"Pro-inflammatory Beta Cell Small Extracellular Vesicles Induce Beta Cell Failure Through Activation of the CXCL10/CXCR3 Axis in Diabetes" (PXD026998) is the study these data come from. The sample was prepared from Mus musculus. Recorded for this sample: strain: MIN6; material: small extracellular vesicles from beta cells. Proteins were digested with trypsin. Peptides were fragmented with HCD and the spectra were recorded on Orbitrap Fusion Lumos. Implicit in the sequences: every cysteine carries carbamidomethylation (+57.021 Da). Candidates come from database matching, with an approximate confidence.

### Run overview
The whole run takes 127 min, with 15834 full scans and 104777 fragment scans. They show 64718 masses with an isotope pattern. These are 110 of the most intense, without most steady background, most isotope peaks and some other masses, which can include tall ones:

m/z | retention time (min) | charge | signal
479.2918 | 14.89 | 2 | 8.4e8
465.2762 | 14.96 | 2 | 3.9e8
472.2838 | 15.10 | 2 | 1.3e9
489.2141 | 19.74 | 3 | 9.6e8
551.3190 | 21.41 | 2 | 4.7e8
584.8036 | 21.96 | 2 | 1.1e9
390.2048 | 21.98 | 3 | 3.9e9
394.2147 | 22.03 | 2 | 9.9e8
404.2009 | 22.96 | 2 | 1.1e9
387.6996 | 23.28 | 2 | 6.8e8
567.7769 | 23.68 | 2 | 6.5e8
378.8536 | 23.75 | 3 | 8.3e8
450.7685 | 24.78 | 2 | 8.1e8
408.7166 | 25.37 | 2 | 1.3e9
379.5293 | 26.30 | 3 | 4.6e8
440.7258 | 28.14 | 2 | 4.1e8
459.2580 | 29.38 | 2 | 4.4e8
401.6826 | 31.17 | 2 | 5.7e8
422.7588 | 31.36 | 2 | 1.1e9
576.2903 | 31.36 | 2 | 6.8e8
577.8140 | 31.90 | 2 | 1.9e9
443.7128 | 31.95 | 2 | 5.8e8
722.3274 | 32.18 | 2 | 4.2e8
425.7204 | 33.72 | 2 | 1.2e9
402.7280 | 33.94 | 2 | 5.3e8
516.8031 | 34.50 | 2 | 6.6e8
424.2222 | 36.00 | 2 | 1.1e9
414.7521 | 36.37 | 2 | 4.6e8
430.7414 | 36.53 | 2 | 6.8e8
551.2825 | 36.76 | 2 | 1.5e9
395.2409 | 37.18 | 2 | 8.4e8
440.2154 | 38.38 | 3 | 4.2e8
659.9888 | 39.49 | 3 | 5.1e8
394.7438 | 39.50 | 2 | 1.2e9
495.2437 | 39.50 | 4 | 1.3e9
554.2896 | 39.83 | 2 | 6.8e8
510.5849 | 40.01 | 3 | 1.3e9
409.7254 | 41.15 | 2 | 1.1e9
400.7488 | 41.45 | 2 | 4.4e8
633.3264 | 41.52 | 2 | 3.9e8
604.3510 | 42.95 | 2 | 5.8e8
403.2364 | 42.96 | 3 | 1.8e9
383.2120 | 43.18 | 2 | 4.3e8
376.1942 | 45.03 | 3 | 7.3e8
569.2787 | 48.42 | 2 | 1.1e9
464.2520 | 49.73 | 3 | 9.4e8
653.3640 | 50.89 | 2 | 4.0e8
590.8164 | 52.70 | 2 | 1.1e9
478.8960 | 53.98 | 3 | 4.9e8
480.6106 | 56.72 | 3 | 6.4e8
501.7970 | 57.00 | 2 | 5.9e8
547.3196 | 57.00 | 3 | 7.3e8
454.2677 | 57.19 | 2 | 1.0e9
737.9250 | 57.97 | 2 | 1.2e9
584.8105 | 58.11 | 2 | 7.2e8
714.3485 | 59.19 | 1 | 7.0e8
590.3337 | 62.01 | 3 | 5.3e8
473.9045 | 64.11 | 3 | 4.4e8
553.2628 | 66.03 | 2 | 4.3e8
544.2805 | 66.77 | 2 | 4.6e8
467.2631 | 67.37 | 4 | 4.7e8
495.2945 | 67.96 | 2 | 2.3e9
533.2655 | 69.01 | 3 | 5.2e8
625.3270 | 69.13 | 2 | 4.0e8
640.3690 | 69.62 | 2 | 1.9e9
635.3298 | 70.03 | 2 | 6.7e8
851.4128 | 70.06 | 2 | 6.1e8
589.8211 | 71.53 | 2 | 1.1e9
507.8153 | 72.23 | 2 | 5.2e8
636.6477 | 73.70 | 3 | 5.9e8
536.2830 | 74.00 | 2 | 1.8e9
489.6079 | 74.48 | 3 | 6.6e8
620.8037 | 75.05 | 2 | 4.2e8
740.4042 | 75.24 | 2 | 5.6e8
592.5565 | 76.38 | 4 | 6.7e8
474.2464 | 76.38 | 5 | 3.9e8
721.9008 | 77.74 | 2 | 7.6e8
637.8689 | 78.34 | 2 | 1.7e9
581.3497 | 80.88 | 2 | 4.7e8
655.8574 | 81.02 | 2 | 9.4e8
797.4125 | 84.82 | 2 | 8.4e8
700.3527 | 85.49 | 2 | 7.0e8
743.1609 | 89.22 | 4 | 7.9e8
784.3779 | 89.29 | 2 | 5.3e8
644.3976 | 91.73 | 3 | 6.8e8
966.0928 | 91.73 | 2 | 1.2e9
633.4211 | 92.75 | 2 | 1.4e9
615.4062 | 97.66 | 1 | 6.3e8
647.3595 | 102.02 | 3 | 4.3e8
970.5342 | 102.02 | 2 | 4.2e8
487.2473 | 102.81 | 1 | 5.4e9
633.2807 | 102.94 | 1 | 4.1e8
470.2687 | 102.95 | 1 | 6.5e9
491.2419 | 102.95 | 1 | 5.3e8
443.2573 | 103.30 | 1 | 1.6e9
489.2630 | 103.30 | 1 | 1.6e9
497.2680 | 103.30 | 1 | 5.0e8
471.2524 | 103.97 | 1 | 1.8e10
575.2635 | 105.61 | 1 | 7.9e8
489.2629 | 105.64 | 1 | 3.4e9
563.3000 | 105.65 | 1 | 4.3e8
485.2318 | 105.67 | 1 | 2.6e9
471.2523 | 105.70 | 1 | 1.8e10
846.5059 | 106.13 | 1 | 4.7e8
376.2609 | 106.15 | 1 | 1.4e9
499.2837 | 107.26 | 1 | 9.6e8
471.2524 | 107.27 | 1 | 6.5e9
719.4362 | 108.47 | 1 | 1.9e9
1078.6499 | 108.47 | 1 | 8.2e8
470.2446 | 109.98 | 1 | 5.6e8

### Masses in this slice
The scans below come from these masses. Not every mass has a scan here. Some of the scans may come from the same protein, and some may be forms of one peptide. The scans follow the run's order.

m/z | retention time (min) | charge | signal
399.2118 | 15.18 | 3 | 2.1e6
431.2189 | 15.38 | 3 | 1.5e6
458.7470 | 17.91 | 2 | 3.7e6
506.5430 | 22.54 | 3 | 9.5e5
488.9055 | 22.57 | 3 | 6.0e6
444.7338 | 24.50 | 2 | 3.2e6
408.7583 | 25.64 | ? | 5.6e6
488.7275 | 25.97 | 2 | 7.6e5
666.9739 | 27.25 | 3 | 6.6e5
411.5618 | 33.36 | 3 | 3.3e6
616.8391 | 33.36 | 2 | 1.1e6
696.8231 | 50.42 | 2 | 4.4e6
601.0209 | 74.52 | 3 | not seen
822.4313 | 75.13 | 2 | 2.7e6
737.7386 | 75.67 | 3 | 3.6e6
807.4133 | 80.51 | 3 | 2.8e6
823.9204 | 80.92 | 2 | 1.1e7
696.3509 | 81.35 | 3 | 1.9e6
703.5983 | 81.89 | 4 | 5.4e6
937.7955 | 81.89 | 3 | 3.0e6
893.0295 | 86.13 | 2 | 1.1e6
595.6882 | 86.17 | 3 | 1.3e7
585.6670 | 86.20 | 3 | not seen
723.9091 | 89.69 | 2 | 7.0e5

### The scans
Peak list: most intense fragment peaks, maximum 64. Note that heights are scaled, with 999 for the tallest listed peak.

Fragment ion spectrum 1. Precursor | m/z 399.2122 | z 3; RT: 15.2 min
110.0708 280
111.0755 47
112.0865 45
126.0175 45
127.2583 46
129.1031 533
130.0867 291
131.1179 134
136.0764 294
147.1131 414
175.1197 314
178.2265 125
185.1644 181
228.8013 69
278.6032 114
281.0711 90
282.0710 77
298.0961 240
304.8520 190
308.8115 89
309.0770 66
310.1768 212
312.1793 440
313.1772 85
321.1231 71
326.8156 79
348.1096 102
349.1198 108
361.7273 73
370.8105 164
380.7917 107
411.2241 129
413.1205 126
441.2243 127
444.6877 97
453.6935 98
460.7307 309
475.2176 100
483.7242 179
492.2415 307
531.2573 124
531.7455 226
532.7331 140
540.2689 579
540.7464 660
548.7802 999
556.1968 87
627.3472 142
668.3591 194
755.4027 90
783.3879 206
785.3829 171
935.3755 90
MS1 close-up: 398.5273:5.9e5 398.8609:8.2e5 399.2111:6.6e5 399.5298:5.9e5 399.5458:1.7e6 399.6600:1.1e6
Peptide: VLREEQEHR
Reliability: confident
Other possibilities: -
From: Condensin complex subunit 1 (Ncapd2, Q8K2Z4)
Assigned peaks: 548.78: y8++, 540.27: y8-NH3++, 312.18: y2+, 175.12: y1+, 492.24: y7++, 110.07: immonium H, 185.16: a2+, 483.72: y7-NH3++, 627.35: b5+, 441.22: y3+, 755.40: b6+, 111.08: immonium H M+1, 112.09: immonium R-NH3

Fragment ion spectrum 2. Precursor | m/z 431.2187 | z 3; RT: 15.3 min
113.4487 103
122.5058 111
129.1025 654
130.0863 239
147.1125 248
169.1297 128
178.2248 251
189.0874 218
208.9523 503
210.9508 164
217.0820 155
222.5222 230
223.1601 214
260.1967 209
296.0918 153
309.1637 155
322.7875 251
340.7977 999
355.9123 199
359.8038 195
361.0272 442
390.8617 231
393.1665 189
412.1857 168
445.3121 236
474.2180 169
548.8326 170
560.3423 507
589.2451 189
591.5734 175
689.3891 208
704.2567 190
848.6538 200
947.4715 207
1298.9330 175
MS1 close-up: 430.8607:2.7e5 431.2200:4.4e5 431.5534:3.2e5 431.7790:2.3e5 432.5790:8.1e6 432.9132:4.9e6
Peptide: KSEEEEDGKLK
Reliability: confident
Other possibilities: -
From: DNA topoisomerase 1 (Top1, Q04750)
Assigned peaks: 129.10: y1-H2O+, 560.34: y5+, 147.11: y1+, 130.09: y1-NH3+, 445.31: y4+, 223.16: y4++, 260.20: y2+, 689.39: y6+, 947.47: y8+, 474.22: b4+

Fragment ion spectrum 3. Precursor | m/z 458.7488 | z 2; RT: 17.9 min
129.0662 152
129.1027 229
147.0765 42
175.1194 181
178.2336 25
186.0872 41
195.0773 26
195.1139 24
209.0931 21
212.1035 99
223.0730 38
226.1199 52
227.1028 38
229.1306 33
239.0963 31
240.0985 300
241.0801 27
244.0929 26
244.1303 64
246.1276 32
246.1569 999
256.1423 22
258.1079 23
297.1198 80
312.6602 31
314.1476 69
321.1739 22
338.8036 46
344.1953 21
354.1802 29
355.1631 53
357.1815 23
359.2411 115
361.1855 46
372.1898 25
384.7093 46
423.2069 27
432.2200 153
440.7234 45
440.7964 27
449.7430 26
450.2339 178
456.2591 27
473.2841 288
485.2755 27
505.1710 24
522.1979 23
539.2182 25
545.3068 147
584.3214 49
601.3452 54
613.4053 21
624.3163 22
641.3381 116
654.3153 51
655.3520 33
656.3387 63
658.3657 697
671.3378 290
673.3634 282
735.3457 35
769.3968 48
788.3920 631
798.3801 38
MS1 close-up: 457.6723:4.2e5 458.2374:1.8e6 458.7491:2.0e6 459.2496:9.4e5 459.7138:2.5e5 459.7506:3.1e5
Peptide: KDQLADAR
Reliability: confident
Other possibilities: -
From: DNA topoisomerase 1 (Top1, Q04750)
Assigned peaks: 246.16: y2+, 788.39: y7+, 671.34: b6+, 673.36: y6+, 175.12: y1+, 450.23: p-NH3++, 432.22: y4+, 545.31: y5+, 244.13: b2+, 656.34: y6-NH3+, 355.16: b3-NH3+, 226.12: b2-H2O+, 654.32: b6-NH3+, 361.19: y3+, 227.10: b2-NH3+, 229.13: y2-NH3+, 655.35: y6-H2O+, 354.18: b3-H2O+, 485.28: b4+, 449.74: p-H2O++, 244.09: internal DQ, 372.19: b3+, 344.20: a3+
Probably mixed in: EQGQNLAR [z=2] - 258.11: b2+, 359.24: y3+, 473.28: y4+, 601.35: y5+, 658.37: y6+

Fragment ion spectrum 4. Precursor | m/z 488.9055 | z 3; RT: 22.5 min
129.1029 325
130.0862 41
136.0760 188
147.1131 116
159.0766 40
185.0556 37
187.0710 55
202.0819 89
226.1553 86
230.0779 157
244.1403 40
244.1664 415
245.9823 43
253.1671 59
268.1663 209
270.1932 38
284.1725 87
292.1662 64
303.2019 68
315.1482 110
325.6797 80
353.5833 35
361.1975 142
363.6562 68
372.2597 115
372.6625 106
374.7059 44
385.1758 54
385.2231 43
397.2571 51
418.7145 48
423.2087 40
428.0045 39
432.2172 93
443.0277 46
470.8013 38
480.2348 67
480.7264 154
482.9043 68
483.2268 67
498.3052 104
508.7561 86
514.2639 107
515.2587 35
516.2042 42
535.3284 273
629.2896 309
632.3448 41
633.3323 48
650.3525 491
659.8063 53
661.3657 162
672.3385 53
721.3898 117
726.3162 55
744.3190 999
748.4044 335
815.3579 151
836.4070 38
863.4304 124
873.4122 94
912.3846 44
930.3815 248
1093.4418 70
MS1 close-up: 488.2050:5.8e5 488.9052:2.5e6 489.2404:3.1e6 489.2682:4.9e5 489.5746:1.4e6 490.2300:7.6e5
Peptide: LRDEDDADYKPK
Reliability: confident
Other possibilities: -
From: DNA topoisomerase 1 (Top1, Q04750)
Assigned peaks: 744.32: b6+, 650.35: y5+, 244.17: y2+, 129.10: y1-H2O+, 629.29: b5+, 535.33: y4+, 930.38: b8+, 268.17: y4++, 136.08: immonium Y, 815.36: b7+, 361.20: y6++, 721.39: y6+, 147.11: y1+, 372.26: y3+, 315.15: b5++, 514.26: b4+, 372.66: b6++, 226.16: y2-H2O+, 325.68: y5++, 1093.44: b9+, 482.90: p-H2O+++, 363.66: b6-H2O++, 483.23: p-NH3+++, 292.17: internal YK, 253.17: b2-NH3+, 187.07: internal DA, 659.81: b11++, 418.71: y7++, 633.33: y5-NH3+, 385.22: b3+, 516.20: internal RDED, 130.09: y1-NH3+, 632.34: y5-H2O+, 159.08: internal DA-CO, 270.19: b2+
Probably mixed in: NDSYTLHK [z=2] - 230.08: b2+, 284.17: y2+, 397.26: y3+, 498.31: y4+, 661.37: y5+, 748.40: y6+, 863.43: y7+

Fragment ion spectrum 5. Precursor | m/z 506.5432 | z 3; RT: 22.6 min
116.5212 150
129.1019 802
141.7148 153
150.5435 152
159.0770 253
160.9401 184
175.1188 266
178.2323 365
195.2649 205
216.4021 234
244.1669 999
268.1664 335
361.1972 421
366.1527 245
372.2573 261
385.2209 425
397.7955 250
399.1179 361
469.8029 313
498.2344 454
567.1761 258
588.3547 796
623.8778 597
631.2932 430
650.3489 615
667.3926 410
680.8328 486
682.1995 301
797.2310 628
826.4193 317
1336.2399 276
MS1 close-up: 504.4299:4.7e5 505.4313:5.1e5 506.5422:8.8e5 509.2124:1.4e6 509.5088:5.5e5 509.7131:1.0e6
Relative to scan 4, the neutral mass is about 52.91 Da heavier. The peaks in common include scan 4's b3+, y2+, y3+, y4++, y5+ and y6++. Shifted by that mass, divided by the ion's charge: that scan's b4+ to 567.18, b5+ to 682.20, b6+ to 797.23, b6++ to 399.12.
Peptide: LRDEDDADYKPK with an iron(III) ion in place of three protons (+52.911 Da); the site is not settled
Reliability: probable
Other possibilities: -
From: DNA topoisomerase 1 (Top1, Q04750)
Assigned peaks: 244.17: y2+, 129.10: y1-H2O+, 797.23: b6+, 650.35: y5+, 385.22: b3+, 361.20: y6++, 399.12: b6++, 268.17: y4++, 682.20: b5+, 372.26: y3+, 567.18: b4+

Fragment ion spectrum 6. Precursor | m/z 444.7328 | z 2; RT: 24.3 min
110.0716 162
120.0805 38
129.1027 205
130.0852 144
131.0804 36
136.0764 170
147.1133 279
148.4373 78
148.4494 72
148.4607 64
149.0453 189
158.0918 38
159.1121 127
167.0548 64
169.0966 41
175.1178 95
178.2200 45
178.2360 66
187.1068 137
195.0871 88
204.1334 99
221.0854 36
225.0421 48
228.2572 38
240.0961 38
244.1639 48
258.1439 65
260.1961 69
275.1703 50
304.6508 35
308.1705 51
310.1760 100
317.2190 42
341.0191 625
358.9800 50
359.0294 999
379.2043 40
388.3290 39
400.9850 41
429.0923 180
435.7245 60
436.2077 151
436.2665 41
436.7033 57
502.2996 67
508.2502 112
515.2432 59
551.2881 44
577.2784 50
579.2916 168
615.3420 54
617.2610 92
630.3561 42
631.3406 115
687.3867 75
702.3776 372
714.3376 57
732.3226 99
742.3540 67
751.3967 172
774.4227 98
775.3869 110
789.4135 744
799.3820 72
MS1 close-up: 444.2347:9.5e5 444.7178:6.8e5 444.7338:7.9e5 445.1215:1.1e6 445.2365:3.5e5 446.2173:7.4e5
Peptide: HGLAEAYK
Reliability: confident
Other possibilities: -
From: Semaphorin-6D (Sema6d, Q76KF0)
Assigned peaks: 147.11: y1+, 129.10: y1-H2O+, 751.40: y7+, 136.08: immonium Y, 579.29: b6+, 110.07: immonium H, 130.09: y1-NH3+, 508.25: b5+, 310.18: y2+, 195.09: b2+, 742.35: b7+, 435.72: p-H2O++, 308.17: b3+, 551.29: a6+, 379.20: b4+
Probably mixed in: VSAENLQK [z=2] - 187.11: b2+, 258.14: b3+, 275.17: y2+, 502.30: y4+, 631.34: y5+, 702.38: y6+, 789.41: y7+

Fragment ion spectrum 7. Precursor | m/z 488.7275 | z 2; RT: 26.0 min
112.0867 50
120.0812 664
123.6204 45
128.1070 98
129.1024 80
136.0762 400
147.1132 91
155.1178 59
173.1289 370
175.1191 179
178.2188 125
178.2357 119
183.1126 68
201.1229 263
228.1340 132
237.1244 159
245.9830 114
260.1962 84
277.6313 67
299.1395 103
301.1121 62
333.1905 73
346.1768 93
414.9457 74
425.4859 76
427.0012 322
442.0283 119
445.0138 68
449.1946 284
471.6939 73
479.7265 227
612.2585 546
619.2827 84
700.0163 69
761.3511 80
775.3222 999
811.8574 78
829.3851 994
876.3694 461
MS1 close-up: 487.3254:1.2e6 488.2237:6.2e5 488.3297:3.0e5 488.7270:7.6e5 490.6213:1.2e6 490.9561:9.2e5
Peptide: unassigned

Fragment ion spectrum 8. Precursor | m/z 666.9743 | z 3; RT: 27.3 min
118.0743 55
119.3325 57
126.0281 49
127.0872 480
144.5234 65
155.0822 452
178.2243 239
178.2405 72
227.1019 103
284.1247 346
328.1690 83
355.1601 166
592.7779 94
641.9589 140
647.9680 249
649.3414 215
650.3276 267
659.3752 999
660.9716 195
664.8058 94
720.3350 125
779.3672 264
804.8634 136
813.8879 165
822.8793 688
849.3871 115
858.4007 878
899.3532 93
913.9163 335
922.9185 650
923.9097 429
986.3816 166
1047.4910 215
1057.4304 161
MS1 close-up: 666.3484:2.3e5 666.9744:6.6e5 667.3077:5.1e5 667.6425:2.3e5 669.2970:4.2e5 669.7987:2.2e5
Peptide: GPEASTQGSHGDTDPGLTGSK
Reliability: probable
Other possibilities: -
From: a variant or close relative of Condensin complex subunit 1 (Ncapd2, Q8K2Z4)
Assigned peaks: 659.38: y7+, 858.40: y18++, 822.88: y17++, 922.92: y19++, 127.09: a2+, 155.08: b2+, 284.12: b3+, 913.92: y19-H2O++, 779.37: y16++, 647.97: y20+++, 1047.49: y11+, 660.97: p-H2O+++, 355.16: b4+, 720.34: y15-NH3++, 849.39: y18-H2O++, 227.10: internal PE, 592.78: y12++, 664.81: y14++

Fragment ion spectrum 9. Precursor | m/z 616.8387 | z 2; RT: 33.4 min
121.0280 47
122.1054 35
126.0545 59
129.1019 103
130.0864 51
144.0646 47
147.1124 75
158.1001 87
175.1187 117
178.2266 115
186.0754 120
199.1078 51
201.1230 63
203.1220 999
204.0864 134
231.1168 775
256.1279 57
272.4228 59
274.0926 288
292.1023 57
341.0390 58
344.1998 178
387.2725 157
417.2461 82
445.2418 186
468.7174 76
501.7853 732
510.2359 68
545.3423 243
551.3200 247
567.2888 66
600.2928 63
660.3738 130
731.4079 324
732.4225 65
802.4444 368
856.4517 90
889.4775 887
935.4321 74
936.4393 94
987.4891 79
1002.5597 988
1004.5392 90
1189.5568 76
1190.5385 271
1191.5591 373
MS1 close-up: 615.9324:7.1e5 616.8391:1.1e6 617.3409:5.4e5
Peptide: MVLSAADKGNVK
Reliability: confident
Other possibilities: -
Assigned peaks: 203.12: a2+, 1002.56: y10+, 889.48: y9+, 231.12: b2+, 501.79: y10++, 802.44: y8+, 731.41: y7+, 551.32: y11++, 545.34: y5+, 445.24: y9++, 344.20: b3+, 660.37: y6+, 129.10: y1-H2O+, 417.25: y4+, 987.49: b10+, 147.11: y1+, 201.12: internal LS, 130.09: y1-NH3+

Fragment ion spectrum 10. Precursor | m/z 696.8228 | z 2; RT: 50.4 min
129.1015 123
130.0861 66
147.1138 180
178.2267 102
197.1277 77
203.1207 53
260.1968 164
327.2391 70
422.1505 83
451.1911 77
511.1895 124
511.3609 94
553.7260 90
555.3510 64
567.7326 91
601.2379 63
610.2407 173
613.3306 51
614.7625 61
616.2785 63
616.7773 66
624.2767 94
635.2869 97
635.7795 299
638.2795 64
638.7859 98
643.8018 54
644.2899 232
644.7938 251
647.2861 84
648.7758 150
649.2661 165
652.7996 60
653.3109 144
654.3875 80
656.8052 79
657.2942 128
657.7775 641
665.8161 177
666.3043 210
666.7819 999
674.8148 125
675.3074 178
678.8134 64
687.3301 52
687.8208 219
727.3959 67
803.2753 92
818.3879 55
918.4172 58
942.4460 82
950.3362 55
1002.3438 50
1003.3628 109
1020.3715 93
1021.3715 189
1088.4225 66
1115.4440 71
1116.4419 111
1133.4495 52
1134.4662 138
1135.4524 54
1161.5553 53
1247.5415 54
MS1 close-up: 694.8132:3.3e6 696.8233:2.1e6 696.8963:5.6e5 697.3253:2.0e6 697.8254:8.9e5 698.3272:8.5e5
Peptide: VPINDGNGEAILK plus an iron(III) ion in place of three protons (+52.911 Da), site not determined
Reliability: possible
Other possibilities: -
Assigned peaks: 687.82: p-H2O++, 147.11: y1+, 260.20: y2+, 129.10: y1-H2O+, 638.79: y12-H2O++ M+1, 1020.37: b10+, 647.29: y12++, 197.13: b2+, 1115.44: b11-H2O+, 727.40: y7-NH3+, 130.09: y1-NH3+, 555.35: y5-H2O+, 638.28: y12-H2O++, 1133.45: b11+, 1002.34: b10-H2O+

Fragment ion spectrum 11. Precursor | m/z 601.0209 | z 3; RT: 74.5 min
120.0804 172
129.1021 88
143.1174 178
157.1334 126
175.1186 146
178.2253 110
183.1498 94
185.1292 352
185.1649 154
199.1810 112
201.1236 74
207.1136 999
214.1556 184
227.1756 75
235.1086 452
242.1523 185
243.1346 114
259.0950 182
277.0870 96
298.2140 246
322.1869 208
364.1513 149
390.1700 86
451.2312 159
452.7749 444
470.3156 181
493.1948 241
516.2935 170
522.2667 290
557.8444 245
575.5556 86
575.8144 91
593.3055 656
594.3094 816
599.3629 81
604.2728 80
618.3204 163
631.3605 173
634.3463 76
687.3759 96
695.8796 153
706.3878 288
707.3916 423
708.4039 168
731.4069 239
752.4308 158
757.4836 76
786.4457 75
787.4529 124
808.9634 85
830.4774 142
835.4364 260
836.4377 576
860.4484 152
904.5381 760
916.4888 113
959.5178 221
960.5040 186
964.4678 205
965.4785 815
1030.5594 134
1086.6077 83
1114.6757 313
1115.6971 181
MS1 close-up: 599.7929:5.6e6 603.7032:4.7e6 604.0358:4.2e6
Peptide: IALLEM[Oxidation]PLPVTHPVVR
Reliability: confident
Other possibilities: -
Assigned peaks: 904.54: y8+, 452.77: y8++, 185.13: b2+, 1114.68: y10+, 298.21: b3+, 557.84: y10++, 470.32: y4+, 631.36: y11++, 752.43: y13++, 695.88: y12++, 175.12: y1+, 157.13: a2+, 687.38: b6+, 390.17: internal LEM[Oxidation], 808.96: y14++, 599.36: y11-CH4SO++

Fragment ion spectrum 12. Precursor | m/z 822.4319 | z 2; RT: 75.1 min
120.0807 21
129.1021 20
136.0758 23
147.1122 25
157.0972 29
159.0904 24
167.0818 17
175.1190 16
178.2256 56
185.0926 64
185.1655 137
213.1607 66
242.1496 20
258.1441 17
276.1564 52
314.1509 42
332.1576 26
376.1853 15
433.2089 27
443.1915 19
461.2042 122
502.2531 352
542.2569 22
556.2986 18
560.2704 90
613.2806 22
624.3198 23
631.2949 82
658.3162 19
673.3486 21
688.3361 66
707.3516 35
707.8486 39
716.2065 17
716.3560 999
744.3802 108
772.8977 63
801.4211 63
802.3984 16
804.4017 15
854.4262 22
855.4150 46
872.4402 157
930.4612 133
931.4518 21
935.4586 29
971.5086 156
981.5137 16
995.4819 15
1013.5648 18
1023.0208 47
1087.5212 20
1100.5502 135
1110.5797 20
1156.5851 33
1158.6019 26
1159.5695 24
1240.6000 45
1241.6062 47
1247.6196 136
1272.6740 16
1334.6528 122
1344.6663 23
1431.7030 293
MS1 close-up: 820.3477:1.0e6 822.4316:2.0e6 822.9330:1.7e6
Peptide: VLPSFEVQLEPEEK
Reliability: confident
Other possibilities: -
Assigned peaks: 716.36: y12++, 502.25: y4+, 1431.70: y12+, 872.44: y7+, 971.51: y8+, 185.17: a2+, 1247.62: y10+, 1100.55: y9+, 1334.65: y11+, 461.20: internal PSFE, 744.38: y6+, 560.27: internal PSFEV, 631.29: y5+, 213.16: b2+, 688.34: internal PSFEVQ, 185.09: internal PS, 772.90: y13++, 276.16: y2+, 855.42: y7-NH3+, 707.85: y12-NH3++, 707.35: y12-H2O++, 157.10: internal PS-CO, 147.11: y1+, 624.32: y10++, 613.28: y5-H2O+, 854.43: y7-H2O+, 120.08: immonium F, 129.10: y1-H2O+, 242.15: internal QL, 1013.56: b9+, 167.08: internal PS-H2O, 258.14: y2-H2O+, 376.19: internal FEV

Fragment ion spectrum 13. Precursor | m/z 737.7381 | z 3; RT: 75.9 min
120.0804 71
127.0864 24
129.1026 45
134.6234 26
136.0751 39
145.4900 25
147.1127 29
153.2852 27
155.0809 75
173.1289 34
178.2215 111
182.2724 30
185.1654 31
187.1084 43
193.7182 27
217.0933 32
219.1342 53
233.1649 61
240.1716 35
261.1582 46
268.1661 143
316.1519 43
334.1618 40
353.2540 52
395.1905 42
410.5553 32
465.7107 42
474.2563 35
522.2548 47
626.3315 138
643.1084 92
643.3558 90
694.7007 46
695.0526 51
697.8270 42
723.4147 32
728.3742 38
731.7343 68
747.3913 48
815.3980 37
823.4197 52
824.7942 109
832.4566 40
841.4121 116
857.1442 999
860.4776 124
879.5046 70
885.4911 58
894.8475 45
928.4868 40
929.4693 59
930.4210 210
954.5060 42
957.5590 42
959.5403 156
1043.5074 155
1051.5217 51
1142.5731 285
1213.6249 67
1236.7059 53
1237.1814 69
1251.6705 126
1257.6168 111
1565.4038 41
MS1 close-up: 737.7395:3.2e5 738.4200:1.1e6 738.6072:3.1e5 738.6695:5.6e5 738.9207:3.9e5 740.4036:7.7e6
Peptide: unidentified

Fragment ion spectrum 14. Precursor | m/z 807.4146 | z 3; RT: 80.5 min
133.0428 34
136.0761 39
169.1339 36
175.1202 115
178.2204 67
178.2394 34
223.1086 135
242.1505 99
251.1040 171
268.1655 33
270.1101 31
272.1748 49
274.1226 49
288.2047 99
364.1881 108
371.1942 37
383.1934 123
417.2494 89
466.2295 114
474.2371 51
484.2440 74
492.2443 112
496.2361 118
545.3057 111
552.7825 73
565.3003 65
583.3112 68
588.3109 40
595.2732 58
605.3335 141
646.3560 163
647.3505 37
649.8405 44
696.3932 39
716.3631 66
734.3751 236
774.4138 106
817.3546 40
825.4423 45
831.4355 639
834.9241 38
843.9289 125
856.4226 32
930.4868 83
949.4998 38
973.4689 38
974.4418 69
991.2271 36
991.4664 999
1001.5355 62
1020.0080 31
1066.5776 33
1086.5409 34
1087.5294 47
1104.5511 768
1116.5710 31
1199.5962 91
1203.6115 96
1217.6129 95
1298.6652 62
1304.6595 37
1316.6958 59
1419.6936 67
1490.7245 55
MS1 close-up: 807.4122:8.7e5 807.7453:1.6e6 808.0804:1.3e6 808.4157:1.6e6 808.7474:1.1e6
Peptide: no confident match

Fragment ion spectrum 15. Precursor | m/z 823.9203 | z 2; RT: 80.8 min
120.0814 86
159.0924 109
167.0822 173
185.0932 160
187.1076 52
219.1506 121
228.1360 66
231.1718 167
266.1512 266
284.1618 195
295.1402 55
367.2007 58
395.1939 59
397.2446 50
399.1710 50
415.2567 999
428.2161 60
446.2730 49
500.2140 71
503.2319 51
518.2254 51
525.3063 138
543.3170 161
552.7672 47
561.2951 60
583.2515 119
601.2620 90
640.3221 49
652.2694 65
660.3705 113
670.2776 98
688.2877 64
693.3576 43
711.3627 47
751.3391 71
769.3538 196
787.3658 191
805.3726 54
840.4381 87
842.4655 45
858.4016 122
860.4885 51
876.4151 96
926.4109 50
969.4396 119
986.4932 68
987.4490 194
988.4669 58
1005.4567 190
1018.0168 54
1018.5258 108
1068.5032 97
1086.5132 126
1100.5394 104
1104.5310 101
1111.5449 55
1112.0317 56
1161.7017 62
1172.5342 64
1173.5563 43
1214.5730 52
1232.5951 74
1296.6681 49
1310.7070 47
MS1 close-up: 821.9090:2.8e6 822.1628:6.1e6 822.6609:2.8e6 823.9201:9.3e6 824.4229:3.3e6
Peptide: ETWTTSVAEVQPSVL
Reliability: confident
Other possibilities: -
Assigned peaks: 415.26: y4+, 266.15: internal PSV-H2O, 284.16: internal PSV, 987.45: b9-H2O+, 787.37: b7-H2O+, 1005.46: b9+, 167.08: internal PS-H2O, 231.17: y2+, 543.32: y5+, 185.09: internal PS, 525.31: y5-H2O+, 1086.51: b10-H2O+, 858.40: b8-H2O+, 159.09: immonium W, 1104.53: b10+, 876.42: b8+, 601.26: b5-H2O+, 1232.60: b11+, 500.21: b4-H2O+, 228.14: internal VQ, 428.22: internal AEVQ, 805.37: b7+, 187.11: internal SV, 1214.57: b11-H2O+, 518.23: b4+, 399.17: b3-H2O+, 397.24: y4-H2O+, 842.47: y8+

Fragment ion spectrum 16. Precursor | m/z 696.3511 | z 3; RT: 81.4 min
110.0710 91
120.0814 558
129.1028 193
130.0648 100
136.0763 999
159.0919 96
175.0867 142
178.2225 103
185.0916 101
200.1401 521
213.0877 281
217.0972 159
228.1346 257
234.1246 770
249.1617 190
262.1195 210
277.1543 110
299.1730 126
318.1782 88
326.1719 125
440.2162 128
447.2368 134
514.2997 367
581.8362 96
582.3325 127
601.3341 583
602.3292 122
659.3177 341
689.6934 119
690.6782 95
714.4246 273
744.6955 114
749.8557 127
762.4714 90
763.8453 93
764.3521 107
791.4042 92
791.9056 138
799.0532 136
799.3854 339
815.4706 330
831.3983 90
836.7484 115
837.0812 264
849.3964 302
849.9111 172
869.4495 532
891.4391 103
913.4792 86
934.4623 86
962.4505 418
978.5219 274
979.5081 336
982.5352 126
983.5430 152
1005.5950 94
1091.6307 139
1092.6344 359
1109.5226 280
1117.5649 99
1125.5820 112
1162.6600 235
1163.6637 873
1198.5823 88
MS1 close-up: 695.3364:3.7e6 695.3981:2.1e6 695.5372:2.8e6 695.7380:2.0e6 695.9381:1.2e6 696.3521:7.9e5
Peptide: DKPTYDEIFYTLSPVNGK
Reliability: probable
Other possibilities: -
From: EH domain-containing protein 1 (Ehd1, Q9WVK4)
Assigned peaks: 136.08: immonium Y, 601.33: y6+, 120.08: immonium F, 962.45: b8+, 514.30: y5+, 815.47: y8+, 1109.52: b9+, 978.52: y9+, 714.42: y7+, 129.10: y1-H2O+, 1125.58: y10+, 690.68: p-NH3+++, 318.18: y3+

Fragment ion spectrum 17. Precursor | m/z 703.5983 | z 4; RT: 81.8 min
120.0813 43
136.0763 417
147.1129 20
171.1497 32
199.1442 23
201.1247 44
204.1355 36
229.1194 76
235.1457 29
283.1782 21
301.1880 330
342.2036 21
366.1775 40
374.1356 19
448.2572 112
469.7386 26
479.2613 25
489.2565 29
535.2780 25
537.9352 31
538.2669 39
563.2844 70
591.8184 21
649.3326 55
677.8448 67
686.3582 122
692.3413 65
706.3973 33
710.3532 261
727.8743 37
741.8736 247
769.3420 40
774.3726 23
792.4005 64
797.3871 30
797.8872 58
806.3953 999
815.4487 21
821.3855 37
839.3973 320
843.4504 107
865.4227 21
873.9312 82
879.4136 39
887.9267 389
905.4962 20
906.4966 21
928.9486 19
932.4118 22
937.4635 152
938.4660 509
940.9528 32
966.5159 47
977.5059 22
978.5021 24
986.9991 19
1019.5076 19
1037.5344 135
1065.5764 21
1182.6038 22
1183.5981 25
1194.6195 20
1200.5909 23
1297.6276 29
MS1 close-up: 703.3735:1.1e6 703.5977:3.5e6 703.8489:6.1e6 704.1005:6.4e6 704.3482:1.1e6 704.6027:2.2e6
Peptide: VEHINLHPELDGQEYVVEFDFPGK
Reliability: confident
Other possibilities: -
From: DNA topoisomerase 1 (Top1, Q04750)
Assigned peaks: 806.40: b14++, 938.47: y8+, 136.08: immonium Y, 887.93: b15++, 301.19: y3+, 839.40: y7+, 710.35: y6+, 741.87: b13++, 937.46: b16++, 1037.53: y9+, 448.26: y4+, 843.45: b7+, 229.12: b2+, 563.28: y5+, 677.84: b12++, 692.34: y6-H2O+, 797.89: b14-NH3++, 649.33: b11++, 201.12: a2+, 120.08: immonium F, 366.18: b3+, 538.27: b14+++ M+1, 879.41: b15-NH3++, 821.39: y7-H2O+, 204.14: y2+, 706.40: b6+, 171.15: internal VV-CO, 537.94: b14+++, 797.39: b14-H2O++, 469.74: y8++, 535.28: b9++, 479.26: b4+, 1200.59: y10+, 199.14: internal VV, 591.82: b10++, 283.18: y3-H2O+, 147.11: y1+, 928.95: b16-NH3++, 987.00: b17++

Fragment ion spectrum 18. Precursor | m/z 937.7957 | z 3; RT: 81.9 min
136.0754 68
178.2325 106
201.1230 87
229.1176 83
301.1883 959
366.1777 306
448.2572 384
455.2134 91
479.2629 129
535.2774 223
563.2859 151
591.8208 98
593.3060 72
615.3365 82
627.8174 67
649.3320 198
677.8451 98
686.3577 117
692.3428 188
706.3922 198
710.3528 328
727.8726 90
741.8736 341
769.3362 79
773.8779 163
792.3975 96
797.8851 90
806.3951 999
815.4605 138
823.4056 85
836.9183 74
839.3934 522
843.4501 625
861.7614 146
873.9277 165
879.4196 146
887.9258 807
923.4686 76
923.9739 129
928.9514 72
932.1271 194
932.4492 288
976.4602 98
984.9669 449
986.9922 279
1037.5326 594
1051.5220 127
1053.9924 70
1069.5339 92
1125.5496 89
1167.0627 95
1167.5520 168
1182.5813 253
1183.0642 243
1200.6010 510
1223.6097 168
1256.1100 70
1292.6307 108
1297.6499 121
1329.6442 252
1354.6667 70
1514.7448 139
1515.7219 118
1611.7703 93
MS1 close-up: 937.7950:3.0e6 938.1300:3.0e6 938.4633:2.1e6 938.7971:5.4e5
The same neutral mass as scan 17, at another charge and at about the same time. Shared peaks include scan 17's b17++, y3+, y4+, y5+, y6+, y7+, y9+ and y10+.
Peptide: VEHINLHPELDGQEYVVEFDFPGK
Reliability: confident
Other possibilities: -
From: DNA topoisomerase 1 (Top1, Q04750)
Assigned peaks: 806.40: b14++, 301.19: y3+, 887.93: b15++, 843.45: b7+, 1037.53: y9+, 839.39: y7+, 1200.60: y10+, 984.97: y17++, 448.26: y4+, 741.87: b13++, 710.35: y6+, 366.18: b3+, 986.99: b17++, 1182.58: b20++, 1329.64: y11+, 535.28: b9++, 706.39: b6+, 649.33: b11++, 932.13: p-NH3+++, 692.34: y6-H2O+, 1223.61: y21++, 563.29: y5+, 879.42: b15-NH3++, 861.76: y22+++, 815.46: a7+, 479.26: b4+, 1051.52: b18++, 1297.65: b11+, 591.82: b10++, 677.85: b12++, 976.46: y17-NH3++, 1167.06: y20++, 1611.77: b14+, 1069.53: b9+, 455.21: internal PELD, 797.89: b14-NH3++, 201.12: a2+, 229.12: b2+, 923.47: b8-NH3+, 593.31: b5+, 928.95: b16-NH3++, 1256.11: b21++, 1354.67: b12+, 136.08: immonium Y

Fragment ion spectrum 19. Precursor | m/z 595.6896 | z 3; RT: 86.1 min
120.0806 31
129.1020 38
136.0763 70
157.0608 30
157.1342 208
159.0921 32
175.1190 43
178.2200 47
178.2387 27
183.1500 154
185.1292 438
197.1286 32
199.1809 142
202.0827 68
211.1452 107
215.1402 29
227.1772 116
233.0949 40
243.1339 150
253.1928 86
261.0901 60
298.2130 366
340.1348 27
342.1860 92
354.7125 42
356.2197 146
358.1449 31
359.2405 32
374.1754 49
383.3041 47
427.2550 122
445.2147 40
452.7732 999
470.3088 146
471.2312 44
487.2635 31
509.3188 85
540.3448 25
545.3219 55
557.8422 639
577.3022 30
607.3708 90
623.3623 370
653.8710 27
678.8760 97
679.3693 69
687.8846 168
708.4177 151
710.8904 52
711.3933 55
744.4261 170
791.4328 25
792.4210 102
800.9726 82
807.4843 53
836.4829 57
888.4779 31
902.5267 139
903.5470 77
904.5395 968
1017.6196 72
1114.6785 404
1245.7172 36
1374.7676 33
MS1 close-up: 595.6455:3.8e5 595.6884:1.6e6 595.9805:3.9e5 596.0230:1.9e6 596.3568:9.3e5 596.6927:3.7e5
Against scan 11, this peptide measures about 15.99 Da lighter. Shared peaks include that scan's b2+, b3+, y1+, y4+, y8+, y8++, y10+ and y10++. Moved by the same mass, divided by the ion's charge: that scan's y11++ to 623.36, y12++ to 687.88, y13++ to 744.43, y14++ to 800.97.
Peptide: IALLEMPLPVTHPVVR
Reliability: confident
Other possibilities: -
Assigned peaks: 452.77: y8++, 904.54: y8+, 557.84: y10++, 185.13: b2+, 1114.68: y10+, 623.36: y11++, 298.21: b3+, 157.13: a2+, 744.43: y13++, 687.88: y12++, 183.15: internal PL-CO, 708.42: y6+, 243.13: internal LE, 356.22: internal LLE, 470.31: y4+, 199.18: internal LL-CO, 427.26: internal ALLE, 227.18: internal LL, 211.15: internal PL, 678.88: y12-H2O++, 342.19: internal MPL, 607.37: y5+, 509.32: y9++, 800.97: y14++, 1017.62: y9+, 679.37: y12-NH3++, 261.09: internal EM, 836.48: y15++, 807.48: y7+, 374.18: internal LEM, 471.23: internal LEMP, 175.12: y1+, 354.71: y6++, 233.09: internal EM-CO, 1245.72: y11+, 1374.77: y12+, 197.13: internal PV, 358.14: internal EMP, 487.26: internal LLEM, 215.14: internal LE-CO, 340.13: internal EMP-H2O, 540.34: b5+

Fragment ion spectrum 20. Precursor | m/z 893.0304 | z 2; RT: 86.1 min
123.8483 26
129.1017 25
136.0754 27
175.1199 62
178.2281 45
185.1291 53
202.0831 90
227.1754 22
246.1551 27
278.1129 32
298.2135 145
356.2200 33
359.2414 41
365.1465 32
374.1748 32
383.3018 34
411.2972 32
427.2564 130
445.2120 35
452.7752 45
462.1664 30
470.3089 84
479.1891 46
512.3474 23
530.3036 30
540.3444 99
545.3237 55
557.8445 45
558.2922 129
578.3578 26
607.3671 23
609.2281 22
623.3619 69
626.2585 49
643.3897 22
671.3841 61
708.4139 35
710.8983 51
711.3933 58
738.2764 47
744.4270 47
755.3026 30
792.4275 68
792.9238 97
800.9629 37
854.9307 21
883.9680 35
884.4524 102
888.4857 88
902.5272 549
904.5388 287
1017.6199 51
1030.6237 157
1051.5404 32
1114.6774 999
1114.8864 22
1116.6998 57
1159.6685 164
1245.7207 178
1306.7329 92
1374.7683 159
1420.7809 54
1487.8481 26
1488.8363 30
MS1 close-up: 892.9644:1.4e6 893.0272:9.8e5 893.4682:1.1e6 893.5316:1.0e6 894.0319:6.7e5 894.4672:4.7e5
The same neutral mass as scan 19, at another charge and at about the same time. The peaks in common include scan 19's y9+, y10+, y10++, y11+, y11++, y12+, y13++ and y14++.
Peptide: IALLEMPLPVTHPVVR
Reliability: confident
Other possibilities: -
Assigned peaks: 1114.68: y10+, 904.54: y8+, 1245.72: y11+, 1374.77: y12+, 298.21: b3+, 427.26: internal ALLE, 540.34: b5+, 470.31: y4+, 623.36: y11++, 175.12: y1+, 671.38: b6+, 185.13: b2+, 1017.62: y9+, 744.43: y13++, 557.84: y10++, 452.78: y8++, 800.96: y14++, 708.41: y6+, 383.30: a4+, 356.22: internal LLE, 411.30: b4+, 374.17: internal LEM, 1487.85: y13+, 607.37: y5+, 512.35: a5+, 227.18: internal LL, 643.39: a6+

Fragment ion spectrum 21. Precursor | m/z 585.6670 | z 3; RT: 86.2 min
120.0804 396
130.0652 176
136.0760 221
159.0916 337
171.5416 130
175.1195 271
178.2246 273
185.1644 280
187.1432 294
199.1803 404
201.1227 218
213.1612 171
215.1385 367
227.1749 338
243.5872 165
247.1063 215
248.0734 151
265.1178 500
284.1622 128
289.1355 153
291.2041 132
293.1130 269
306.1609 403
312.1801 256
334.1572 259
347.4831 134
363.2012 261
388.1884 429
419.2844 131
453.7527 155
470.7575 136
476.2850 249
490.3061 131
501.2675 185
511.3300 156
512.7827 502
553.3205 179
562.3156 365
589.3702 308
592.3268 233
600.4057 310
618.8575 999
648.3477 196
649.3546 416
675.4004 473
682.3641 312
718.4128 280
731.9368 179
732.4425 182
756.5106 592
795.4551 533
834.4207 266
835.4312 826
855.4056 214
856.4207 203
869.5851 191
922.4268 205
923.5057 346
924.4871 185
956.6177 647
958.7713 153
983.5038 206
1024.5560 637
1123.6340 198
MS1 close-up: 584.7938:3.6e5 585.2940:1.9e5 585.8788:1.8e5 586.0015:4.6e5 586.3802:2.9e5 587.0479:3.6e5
Peptide: EYLILVTQLEQLHR
Reliability: confident
Other possibilities: -
From: Gamma-tubulin complex component 2 (Tubgcp2, Q921G8)
Assigned peaks: 618.86: y10++, 1024.56: y8+, 795.46: y6+, 512.78: y8++, 265.12: a2+, 675.40: y11++, 388.19: b3-H2O+, 562.32: y9++, 923.51: y7+, 682.36: y5+, 175.12: y1+, 293.11: b2+, 312.18: y2+, 136.08: immonium Y, 1123.63: y9+, 501.27: b4-H2O+, 732.44: y12++ M+1, 553.32: y4+, 731.94: y12++

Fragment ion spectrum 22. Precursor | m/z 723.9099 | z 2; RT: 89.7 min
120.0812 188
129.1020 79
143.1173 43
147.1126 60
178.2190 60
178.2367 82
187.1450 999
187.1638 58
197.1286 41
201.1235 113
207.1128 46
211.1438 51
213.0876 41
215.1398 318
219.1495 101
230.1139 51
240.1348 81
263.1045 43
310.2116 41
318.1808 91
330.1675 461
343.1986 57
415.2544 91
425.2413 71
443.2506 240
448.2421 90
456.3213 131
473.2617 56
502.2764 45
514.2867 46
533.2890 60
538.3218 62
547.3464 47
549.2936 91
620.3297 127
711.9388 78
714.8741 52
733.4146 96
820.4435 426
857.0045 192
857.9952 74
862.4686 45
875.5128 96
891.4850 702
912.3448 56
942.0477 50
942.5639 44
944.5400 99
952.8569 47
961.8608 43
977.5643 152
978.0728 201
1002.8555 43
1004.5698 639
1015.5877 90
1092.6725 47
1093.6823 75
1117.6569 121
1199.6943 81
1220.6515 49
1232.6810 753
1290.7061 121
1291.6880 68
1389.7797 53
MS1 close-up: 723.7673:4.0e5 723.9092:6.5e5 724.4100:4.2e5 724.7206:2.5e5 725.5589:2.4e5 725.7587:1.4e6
Peptide: TIDILASLATSVDK
Reliability: confident
Other possibilities: -
From: Gamma-tubulin complex component 2 (Tubgcp2, Q921G8)
Assigned peaks: 187.15: a2+, 1232.68: y12+, 891.49: y9+, 1004.57: y10+, 330.17: b3+, 820.44: y8+, 215.14: b2+, 443.25: b4+, 620.33: y6+, 1117.66: y11+, 201.12: internal SL, 733.41: y7+, 549.29: y5+, 415.25: a4+, 448.24: y4+, 129.10: y1-H2O+, 425.24: b4-H2O+, 538.32: b5-H2O+, 147.11: y1+, 343.20: y3-H2O+, 197.13: b2-H2O+

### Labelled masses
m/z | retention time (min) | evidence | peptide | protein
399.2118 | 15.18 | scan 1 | VLREEQEHR | Ncapd2
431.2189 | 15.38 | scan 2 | KSEEEEDGKLK | Top1
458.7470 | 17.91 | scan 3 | KDQLADAR | Top1
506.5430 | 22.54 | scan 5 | LRDEDDADYKPK and an iron(III) ion in place of three protons (+52.911 Da), position not fixed by the fragments | Top1
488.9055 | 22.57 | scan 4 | LRDEDDADYKPK | Top1
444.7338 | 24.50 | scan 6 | HGLAEAYK | Sema6d
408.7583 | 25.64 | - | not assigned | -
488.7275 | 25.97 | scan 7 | not assigned | -
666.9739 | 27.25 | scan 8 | GPEASTQGSHGDTDPGLTGSK | a variant or close relative of Ncapd2
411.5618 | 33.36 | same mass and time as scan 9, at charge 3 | MVLSAADKGNVK | -
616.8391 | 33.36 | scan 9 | MVLSAADKGNVK | -
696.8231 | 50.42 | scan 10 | VPINDGNGEAILK + an iron(III) ion in place of three protons (+52.911 Da) (site open) (only a guess) | -
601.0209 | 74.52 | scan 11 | IALLEM[Oxidation]PLPVTHPVVR | -
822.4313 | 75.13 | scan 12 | VLPSFEVQLEPEEK | -
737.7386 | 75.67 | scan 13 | not assigned | -
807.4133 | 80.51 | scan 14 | not assigned | -
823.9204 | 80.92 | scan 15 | ETWTTSVAEVQPSVL | -
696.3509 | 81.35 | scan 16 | DKPTYDEIFYTLSPVNGK | Ehd1
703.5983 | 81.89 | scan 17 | VEHINLHPELDGQEYVVEFDFPGK | Top1
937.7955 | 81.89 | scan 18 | VEHINLHPELDGQEYVVEFDFPGK | Top1
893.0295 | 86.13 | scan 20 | IALLEMPLPVTHPVVR | -
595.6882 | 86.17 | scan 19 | IALLEMPLPVTHPVVR | -
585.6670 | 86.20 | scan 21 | EYLILVTQLEQLHR | Tubgcp2
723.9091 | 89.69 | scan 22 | TIDILASLATSVDK | Tubgcp2

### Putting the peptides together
- Scans 1 and 8: 2 peptides of Condensin complex subunit 1 (Ncapd2, Q8K2Z4) or of its close relatives.
- Scans 2, 3, 4, 5, 17 and 18: 4 peptides of DNA topoisomerase 1 (Top1, Q04750). These scans cover residues 141-152, 166-176, 511-534 and 657-664 of its 767 residues.
- Scans 21 and 22: 2 peptides of Gamma-tubulin complex component 2 (Tubgcp2, Q921G8). These scans cover residues 302-315 and 334-347 of its 905 residues.